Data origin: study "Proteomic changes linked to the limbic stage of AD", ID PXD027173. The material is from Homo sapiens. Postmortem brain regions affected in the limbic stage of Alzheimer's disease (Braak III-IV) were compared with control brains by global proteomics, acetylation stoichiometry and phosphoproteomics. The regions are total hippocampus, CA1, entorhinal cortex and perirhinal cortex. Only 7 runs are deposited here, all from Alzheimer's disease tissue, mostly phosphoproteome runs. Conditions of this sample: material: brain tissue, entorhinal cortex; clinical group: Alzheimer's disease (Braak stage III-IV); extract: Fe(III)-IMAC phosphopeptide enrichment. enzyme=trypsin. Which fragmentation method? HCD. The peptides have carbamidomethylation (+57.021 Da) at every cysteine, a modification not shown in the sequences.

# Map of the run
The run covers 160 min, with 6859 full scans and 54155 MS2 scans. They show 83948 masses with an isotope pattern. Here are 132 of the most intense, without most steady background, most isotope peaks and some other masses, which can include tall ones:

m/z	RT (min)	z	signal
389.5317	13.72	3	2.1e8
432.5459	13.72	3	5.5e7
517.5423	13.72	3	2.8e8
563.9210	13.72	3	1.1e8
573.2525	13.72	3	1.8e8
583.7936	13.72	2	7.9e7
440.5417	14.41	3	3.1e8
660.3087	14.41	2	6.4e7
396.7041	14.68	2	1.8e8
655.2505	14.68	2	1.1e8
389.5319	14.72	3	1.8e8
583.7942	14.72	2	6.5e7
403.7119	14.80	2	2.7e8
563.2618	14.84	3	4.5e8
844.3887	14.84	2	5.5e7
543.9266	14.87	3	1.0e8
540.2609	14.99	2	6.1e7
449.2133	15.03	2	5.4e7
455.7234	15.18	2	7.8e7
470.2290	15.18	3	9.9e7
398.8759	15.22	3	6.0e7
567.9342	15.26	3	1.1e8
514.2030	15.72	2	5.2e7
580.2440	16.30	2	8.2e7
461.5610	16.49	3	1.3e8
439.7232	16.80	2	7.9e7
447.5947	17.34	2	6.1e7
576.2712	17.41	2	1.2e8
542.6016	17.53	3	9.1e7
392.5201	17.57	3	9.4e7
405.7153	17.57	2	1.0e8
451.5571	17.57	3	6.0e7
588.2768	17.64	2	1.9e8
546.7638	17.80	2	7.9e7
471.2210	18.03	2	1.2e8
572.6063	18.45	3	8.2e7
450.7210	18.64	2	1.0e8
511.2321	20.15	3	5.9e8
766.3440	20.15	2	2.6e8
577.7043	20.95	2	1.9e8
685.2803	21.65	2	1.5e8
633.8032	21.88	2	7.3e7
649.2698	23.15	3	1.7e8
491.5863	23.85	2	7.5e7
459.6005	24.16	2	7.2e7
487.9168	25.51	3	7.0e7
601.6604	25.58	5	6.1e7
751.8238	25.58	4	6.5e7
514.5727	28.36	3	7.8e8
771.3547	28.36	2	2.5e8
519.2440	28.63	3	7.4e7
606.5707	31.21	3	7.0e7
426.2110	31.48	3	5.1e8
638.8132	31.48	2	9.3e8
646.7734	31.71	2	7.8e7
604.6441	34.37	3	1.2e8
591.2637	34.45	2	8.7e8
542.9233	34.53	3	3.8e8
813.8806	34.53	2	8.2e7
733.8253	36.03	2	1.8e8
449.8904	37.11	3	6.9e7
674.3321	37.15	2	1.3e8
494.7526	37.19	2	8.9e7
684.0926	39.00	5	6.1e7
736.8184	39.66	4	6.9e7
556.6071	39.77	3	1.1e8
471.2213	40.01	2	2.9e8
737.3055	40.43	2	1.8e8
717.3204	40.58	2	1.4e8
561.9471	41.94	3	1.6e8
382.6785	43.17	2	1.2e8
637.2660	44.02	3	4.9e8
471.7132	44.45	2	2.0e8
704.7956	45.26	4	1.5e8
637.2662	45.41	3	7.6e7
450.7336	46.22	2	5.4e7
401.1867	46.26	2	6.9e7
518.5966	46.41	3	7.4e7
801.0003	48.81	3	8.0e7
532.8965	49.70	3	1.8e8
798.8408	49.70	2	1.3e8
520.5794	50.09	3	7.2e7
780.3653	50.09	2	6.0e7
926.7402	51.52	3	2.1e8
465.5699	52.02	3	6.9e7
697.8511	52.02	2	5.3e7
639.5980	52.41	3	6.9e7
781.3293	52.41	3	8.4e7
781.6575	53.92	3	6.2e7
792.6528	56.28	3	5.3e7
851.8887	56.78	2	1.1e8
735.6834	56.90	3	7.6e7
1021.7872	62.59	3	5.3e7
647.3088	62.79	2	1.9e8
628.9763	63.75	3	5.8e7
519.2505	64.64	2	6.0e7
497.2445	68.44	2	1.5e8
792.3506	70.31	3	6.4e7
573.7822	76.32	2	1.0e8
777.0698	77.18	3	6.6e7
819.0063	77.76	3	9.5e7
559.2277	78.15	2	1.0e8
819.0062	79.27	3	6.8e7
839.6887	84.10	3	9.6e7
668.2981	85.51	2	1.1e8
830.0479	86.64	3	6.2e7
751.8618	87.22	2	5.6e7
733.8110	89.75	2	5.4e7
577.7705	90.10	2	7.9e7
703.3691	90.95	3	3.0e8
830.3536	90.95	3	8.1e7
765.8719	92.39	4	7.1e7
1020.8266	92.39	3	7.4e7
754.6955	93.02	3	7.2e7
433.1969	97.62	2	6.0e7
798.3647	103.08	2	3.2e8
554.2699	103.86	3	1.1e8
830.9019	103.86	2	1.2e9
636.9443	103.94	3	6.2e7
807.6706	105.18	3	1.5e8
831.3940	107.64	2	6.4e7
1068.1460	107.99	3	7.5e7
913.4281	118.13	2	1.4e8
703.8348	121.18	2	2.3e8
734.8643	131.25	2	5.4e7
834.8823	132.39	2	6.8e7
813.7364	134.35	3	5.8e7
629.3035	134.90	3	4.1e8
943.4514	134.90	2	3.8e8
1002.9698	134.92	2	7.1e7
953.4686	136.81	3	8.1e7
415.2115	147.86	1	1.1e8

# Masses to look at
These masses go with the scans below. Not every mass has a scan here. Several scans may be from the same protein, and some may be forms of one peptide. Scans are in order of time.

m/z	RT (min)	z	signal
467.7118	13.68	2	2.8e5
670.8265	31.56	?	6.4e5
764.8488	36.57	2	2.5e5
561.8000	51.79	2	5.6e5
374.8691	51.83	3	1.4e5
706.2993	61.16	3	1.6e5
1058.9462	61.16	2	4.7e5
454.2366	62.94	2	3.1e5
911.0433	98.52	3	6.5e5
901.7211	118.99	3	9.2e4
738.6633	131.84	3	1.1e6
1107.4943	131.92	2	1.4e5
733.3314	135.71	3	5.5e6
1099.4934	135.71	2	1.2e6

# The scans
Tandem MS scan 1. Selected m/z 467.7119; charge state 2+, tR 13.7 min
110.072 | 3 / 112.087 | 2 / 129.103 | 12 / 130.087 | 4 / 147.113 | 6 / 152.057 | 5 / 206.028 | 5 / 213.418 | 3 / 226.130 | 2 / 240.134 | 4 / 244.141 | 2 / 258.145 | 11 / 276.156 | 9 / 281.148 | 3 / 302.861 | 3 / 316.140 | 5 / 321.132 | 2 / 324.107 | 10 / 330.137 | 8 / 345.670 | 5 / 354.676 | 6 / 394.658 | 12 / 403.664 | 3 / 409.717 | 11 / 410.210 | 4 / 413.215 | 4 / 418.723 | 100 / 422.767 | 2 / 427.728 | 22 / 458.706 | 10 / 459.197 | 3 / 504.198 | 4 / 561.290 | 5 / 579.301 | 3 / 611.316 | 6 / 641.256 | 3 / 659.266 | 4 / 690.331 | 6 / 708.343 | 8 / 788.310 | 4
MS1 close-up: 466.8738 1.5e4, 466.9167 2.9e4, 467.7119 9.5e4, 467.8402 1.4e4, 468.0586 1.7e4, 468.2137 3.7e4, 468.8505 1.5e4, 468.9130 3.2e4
Peak annotations:
y1 +K	147.113
y2 +E	276.156
y3 +H	413.215
y5 +PT	611.316
b2 +RS[+79.9663]	324.107
b5 +PTH	659.266
b5(2+)	330.137
b6 +E	788.310
b6(2+)	394.658
y1-18	129.103
y1-17	130.087
y2-18	258.145
b2-98	226.130
b4-18	504.198
b5-98	561.290
b5-18	641.256
b5-98(2+)	281.148
b5-18(2+)	321.132
b6-98	690.331
b6-98(2+)	345.670
p-98(2+)	418.723
p-18(2+)	458.706
p-17(2+)	459.197
Imm-H	110.072
Imm-R-17	112.087
Best hit: RS[+79.9663]PTHEK (98%)

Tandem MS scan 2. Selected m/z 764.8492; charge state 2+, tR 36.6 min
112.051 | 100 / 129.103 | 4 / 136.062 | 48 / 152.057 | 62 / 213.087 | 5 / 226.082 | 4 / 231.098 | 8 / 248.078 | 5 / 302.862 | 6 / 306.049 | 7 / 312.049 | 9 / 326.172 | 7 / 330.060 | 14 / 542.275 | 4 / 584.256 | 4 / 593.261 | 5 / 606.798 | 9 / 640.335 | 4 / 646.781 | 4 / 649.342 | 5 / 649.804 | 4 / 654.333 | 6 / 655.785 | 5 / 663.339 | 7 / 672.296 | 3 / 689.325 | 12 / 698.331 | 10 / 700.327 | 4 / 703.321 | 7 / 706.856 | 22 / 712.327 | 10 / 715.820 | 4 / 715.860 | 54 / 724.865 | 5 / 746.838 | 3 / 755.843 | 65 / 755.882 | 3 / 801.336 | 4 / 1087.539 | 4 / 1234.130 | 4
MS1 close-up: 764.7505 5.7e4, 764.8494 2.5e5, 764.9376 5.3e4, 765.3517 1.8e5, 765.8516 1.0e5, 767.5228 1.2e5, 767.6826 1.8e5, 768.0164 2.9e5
Peak annotations:
y9(2+)	593.261
y10(2+) +I	649.804
y11(2+) +T	700.327
b2 +ET	231.098
b10(2+)	655.785
b11(2+) +I	712.327
y9-98	1087.539
b2-18	213.087
b3-18	326.172
b5-17	584.256
b9-98(2+)	542.275
b10-98(2+)	606.798
b10-18(2+)	646.781
b11-98(2+)	663.339
b11-18(2+)	703.321
p-98(2+)	715.860
p-18(2+)	755.843
Best hit: ETIEQEKRS[+79.9663]EIS (99%)

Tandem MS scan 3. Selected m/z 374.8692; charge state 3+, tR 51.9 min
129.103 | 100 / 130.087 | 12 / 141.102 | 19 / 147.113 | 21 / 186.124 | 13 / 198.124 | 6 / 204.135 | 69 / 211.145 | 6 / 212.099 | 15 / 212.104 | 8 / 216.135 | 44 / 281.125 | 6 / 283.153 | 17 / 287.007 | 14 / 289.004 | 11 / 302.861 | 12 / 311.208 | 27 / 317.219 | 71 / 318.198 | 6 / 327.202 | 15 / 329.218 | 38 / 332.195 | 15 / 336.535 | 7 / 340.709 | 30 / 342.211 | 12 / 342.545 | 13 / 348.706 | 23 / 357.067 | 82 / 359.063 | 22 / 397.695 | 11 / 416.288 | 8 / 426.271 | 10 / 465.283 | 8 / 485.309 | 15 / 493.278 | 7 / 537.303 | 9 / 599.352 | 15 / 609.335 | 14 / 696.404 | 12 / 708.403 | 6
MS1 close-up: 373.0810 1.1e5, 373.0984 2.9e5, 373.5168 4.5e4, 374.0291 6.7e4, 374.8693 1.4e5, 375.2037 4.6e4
Peak annotations:
y1 +K	147.113
y2 +G	204.135
y3 +L	317.219
y4 +V	416.288
y7(2+) +PNS[+79.9663]	397.695
b2 +SK	216.135
b3 +L	329.218
b4 +P	426.271
y1-18	129.103
y1-17	130.087
y2-18	186.124
y5-98	485.309
y6-98	599.352
y7-98	696.404
y7-98(2+)	348.706
b2-18	198.124
b3-18	311.208
b6-98	609.335
b7-98	708.403
p-98(3+)	342.211
int(LP)	211.145
int(PN)	212.104
p-98(3+) isotope	342.545
Best hit: SKLPNS[+79.9663]VLGK (99%)

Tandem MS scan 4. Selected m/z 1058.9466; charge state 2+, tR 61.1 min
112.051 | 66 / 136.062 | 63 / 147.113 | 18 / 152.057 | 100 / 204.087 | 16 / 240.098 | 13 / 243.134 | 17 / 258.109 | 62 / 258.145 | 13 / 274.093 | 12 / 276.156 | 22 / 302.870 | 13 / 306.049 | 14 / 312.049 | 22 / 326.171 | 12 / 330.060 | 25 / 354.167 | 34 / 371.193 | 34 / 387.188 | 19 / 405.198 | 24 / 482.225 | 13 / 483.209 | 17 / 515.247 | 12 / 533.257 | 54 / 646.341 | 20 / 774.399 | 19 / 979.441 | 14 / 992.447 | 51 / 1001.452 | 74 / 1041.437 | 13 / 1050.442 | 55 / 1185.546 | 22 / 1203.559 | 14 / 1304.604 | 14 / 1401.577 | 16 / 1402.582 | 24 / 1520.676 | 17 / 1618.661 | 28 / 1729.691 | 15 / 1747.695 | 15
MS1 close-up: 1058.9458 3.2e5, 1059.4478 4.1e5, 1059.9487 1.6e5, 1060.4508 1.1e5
Peak annotations:
y1 +K	147.113
y2 +E	276.156
y3 +E	405.198
y4 +Q	533.257
y5 +I	646.341
y6 +Q	774.399
y11	1401.577
b2 +QE	258.109
b3 +I	371.193
y2-18	258.145
y3-18	387.188
y4-18	515.247
b2-18	240.098
b3-17	354.167
b4-18	482.225
b4-17	483.209
int(EI)	243.134
y11 isotope	1402.582
Best hit: QEIESETTS[+79.9663]EEQIQEEK (60%); or QEIESETT[+79.9663]SEEQIQEEK (20%); or QEIESET[+79.9663]TSEEQIQEEK (15%)
The fragments leave the site open.

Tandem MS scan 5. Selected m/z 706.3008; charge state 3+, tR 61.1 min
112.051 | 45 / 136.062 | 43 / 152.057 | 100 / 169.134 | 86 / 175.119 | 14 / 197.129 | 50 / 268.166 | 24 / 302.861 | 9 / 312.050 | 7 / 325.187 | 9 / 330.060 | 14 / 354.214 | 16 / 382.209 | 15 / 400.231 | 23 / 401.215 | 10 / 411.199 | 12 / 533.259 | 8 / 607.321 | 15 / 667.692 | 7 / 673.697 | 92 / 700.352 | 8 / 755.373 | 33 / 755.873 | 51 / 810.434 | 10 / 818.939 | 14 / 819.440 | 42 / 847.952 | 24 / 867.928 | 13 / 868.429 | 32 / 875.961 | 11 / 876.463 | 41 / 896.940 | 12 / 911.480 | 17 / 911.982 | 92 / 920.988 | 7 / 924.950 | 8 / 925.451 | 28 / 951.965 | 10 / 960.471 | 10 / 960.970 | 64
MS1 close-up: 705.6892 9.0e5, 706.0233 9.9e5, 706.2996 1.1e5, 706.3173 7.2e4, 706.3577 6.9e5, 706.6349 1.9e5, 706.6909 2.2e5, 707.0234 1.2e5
Peak annotations:
y4	533.259
Best hit: QEIESETTS[+79.9663]EEQIQEEK (20%); or QEIES[+79.9663]ETTSEEQIQEEK (15%); or QEIESETT[+79.9663]SEEQIQEEK (15%); or QEIESET[+79.9663]TSEEQIQEEK (10%)
The fragments leave the site open.

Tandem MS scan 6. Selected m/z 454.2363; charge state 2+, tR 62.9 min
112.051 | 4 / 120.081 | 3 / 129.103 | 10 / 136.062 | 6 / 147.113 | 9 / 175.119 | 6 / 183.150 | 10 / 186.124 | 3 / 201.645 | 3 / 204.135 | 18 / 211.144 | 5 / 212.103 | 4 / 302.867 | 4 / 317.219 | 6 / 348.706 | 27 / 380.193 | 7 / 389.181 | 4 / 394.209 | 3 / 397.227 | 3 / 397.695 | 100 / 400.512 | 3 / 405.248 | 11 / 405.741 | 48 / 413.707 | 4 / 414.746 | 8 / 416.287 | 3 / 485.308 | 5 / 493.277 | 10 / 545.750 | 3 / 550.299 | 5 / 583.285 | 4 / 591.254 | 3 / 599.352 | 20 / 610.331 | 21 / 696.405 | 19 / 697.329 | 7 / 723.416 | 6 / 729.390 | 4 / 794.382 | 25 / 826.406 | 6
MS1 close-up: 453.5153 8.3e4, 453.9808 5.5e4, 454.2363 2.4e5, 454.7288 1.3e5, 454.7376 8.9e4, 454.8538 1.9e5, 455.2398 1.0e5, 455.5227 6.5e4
Against scan 3, this peptide measures about 215.13 Da lighter. Shared peaks include that scan's y1, y2, y3, y4 and y7(2+). Shifted by that mass: scan 3's b4 to 211.144 (b2 here).
Peak annotations:
y1 +K	147.113
y2 +G	204.135
y3 +L	317.219
y4 +V	416.287
y5 +S[+79.9663]	583.285
y6 +N	697.329
y7 +P	794.382
y7(2+)	397.695
b2 +LP	211.144
b5 +NS[+79.9663]V	591.254
y1-18	129.103
y2-18	186.124
y5-98	485.308
y6-98	599.352
y7-98	696.405
y7-98(2+)	348.706
y7-17(2+)	389.181
b4-98	394.209
b5-98	493.277
a2	183.150
p-98(2+)	405.248
int(PN)	212.103
Best hit: LPNS[+79.9663]VLGK (99%)

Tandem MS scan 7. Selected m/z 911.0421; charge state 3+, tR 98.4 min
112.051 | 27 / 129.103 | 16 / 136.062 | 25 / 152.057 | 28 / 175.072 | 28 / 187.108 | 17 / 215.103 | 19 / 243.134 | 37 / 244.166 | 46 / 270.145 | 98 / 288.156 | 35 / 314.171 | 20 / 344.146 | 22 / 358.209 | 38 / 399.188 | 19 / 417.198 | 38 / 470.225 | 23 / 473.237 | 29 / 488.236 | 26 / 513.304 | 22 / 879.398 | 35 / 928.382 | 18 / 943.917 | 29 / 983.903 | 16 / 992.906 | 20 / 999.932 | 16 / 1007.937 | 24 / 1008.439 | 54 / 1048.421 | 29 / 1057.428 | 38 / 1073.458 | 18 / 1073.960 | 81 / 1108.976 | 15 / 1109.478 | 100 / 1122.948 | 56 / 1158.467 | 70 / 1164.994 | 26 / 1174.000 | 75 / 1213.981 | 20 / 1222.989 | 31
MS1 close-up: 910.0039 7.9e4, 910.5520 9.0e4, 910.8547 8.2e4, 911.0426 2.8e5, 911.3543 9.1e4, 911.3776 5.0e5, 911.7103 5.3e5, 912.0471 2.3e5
Peak annotations:
y2 +PK	244.166
y3 +N	358.209
y4 +D	473.237
b2 +SS	175.072
b3 +I	288.156
b4 +E	417.198
b5 +A	488.236
y1-18	129.103
y17-98(2+)	1007.937
y17-17(2+)	1048.421
y18-98(2+)	1073.458
y19-98(2+)	1108.976
y20-17(2+)	1213.981
b3-18	270.145
b4-18	399.188
b5-18	470.225
int(IEA)	314.171
int(IDD)	344.146
y17-98(2+) isotope	1008.439
Best hit: SSIEAMEESDRPCEIS[+79.9663]EIDDNPK (80%); or SSIEAMEES[+79.9663]DRPCEISEIDDNPK (5%)
The fragments leave the site open.

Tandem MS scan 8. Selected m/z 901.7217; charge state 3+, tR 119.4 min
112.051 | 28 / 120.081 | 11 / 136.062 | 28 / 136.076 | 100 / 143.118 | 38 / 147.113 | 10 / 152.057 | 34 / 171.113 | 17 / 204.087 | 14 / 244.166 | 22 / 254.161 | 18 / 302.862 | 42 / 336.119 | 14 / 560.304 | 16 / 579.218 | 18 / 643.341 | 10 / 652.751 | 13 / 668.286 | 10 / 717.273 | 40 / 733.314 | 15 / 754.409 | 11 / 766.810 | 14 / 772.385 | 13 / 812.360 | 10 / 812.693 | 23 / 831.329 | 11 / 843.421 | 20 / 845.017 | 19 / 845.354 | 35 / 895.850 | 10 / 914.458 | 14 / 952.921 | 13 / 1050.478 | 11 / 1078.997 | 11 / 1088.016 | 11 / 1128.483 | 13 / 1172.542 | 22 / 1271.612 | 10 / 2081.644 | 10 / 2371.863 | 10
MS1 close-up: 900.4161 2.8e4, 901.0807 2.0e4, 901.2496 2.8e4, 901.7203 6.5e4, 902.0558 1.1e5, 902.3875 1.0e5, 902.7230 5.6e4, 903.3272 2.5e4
Peak annotations: none made
Best hit: no confident match

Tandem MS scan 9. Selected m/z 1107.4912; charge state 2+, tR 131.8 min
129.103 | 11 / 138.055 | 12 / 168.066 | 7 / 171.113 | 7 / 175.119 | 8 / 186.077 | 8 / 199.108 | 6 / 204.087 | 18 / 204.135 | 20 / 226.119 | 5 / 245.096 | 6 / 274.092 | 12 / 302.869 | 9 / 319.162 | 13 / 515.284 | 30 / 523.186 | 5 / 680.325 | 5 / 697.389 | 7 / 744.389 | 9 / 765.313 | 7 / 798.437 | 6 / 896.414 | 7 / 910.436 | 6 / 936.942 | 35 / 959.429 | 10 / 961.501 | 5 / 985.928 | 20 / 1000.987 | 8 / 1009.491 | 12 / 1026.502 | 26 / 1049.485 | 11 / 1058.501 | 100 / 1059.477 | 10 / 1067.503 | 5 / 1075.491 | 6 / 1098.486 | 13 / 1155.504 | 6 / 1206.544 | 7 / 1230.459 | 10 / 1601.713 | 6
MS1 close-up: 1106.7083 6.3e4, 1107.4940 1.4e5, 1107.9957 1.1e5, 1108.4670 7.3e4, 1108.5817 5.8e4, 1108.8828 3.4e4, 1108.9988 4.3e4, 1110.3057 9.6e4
Peak annotations:
y2 +GK	204.135
y3 +D	319.162
y5 +PV	515.284
y8 +TLS[+79.9663]	896.414
y9 +Y	1059.477
y10 +F	1206.544
y16(2+)	985.928
b9	1155.504
y1-18	129.103
y7-98	697.389
y8-98	798.437
y9-98	961.501
y16-98(2+)	936.942
y17-98(2+)	1000.987
b2-18	226.119
b13-98	1601.713
p-98(2+)	1058.501
p-64(2+)	1075.491
p-18(2+)	1098.486
int(PM[+15.9949])	245.096
int(PM[+15.9949]YD)	523.186
int(PM[+15.9949]YDEI)	765.313
Best hit: DKPM[+15.9949]YDEIFYTLS[+79.9663]PVDGK (98%)

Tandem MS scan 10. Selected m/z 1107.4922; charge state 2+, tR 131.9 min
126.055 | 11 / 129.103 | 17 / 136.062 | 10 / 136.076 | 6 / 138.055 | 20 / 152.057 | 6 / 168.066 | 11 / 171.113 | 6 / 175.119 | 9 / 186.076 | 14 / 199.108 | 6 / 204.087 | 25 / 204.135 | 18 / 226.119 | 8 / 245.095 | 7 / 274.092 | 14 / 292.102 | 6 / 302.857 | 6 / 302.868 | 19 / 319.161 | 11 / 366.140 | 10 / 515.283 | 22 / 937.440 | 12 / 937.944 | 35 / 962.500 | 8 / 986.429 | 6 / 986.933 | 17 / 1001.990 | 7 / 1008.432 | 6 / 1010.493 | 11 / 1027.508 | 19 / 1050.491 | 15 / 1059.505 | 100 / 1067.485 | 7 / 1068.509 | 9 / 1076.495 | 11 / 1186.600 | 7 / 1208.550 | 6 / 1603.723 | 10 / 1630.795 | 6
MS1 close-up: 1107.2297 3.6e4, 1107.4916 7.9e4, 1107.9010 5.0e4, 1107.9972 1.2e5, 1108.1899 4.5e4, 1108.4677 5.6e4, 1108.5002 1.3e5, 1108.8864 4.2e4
Peak annotations:
y2 +GK	204.135
y3 +D	319.161
y5 +PV	515.283
b8	1008.432
y1-18	129.103
b2-18	226.119
Imm-Y	136.076
Best hit: DKPM[+15.9949]YDEIFYTLS[+79.9663]PVDGK (45%); or DKPM[+15.9949]YDEIFYT[+79.9663]LSPVDGK (10%)
The fragments leave the site open.

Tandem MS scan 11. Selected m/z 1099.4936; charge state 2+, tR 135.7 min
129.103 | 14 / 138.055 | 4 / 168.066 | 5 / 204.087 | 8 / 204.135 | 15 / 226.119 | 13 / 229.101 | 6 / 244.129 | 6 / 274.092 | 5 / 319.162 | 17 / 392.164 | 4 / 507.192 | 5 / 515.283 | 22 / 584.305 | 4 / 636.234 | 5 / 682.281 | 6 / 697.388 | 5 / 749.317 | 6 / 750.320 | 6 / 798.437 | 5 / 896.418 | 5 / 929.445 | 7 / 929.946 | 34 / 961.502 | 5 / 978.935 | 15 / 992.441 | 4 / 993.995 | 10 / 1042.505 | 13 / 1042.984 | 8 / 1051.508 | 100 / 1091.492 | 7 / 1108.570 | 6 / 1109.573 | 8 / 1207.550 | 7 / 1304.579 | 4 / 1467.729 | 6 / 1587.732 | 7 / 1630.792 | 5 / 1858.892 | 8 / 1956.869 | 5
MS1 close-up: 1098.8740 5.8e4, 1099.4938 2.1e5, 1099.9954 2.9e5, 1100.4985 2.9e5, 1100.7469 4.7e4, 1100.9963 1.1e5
Relative to scan 9, this peptide measures about 16.00 Da lighter. Shared peaks include scan 9's y2, y3, y5 and y8.
Peak annotations:
y2 +GK	204.135
y3 +D	319.162
y5 +PV	515.283
y6 +S[+79.9663]	682.281
y8 +TL	896.418
b2 +DK	244.129
b6	750.320
b8 +EI	992.441
y1-18	129.103
y6-98	584.305
y7-98	697.388
y8-98	798.437
y9-98	961.502
y10-98	1108.570
b2-18	226.119
int(PMY)	392.164
int(PMYD)	507.192
int(PMYDE)	636.234
int(PMYDEI)	749.317
y10-98 isotope	1109.573
Best hit: DKPMYDEIFYTLS[+79.9663]PVDGK (99%)

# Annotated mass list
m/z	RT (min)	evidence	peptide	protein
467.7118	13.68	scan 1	RS[+79.9663]PTHEK	OPALIN
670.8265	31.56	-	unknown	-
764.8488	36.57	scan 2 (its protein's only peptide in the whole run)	ETIEQEKRS[+79.9663]EIS	TMSB10 (rests on one peptide)
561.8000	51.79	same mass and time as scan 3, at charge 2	SKLPNS[+79.9663]VLGK	EHD3 (or a close relative)
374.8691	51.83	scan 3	SKLPNS[+79.9663]VLGK	EHD3 (or a close relative)
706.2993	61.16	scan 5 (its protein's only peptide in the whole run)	QEIESETTS[+79.9663]EEQIQEEK (only a guess)	VCAN, if the peptide is right (rests on one peptide)
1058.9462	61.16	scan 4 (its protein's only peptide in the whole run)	QEIESETTS[+79.9663]EEQIQEEK (site uncertain)	VCAN (rests on one peptide)
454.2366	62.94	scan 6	LPNS[+79.9663]VLGK	EHD3 (or a close relative)
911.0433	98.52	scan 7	SSIEAMEESDRPCEIS[+79.9663]EIDDNPK (site uncertain)	OPALIN
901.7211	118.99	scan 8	unknown	-
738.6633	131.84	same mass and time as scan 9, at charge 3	DKPM[+15.9949]YDEIFYTLS[+79.9663]PVDGK	EHD3
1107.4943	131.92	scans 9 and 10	DKPM[+15.9949]YDEIFYTLS[+79.9663]PVDGK	EHD3
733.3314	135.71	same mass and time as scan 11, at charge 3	DKPMYDEIFYTLS[+79.9663]PVDGK	EHD3
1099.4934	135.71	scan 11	DKPMYDEIFYTLS[+79.9663]PVDGK	EHD3

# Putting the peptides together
- Scans 1 and 7: 2 peptides of Opalin (OPALIN, Q96PE5). These scans cover residues 58-80 and 87-93 of its 141 residues.
- Scans 3, 6, 9 and 11: 3 peptides of EH domain-containing protein 3 (EHD3, Q9NZN3). These scans cover residues 444-461 and 474-483 of its 535 residues. 2 of the peptides could also come from a close relative. Scan 10 may belong here too.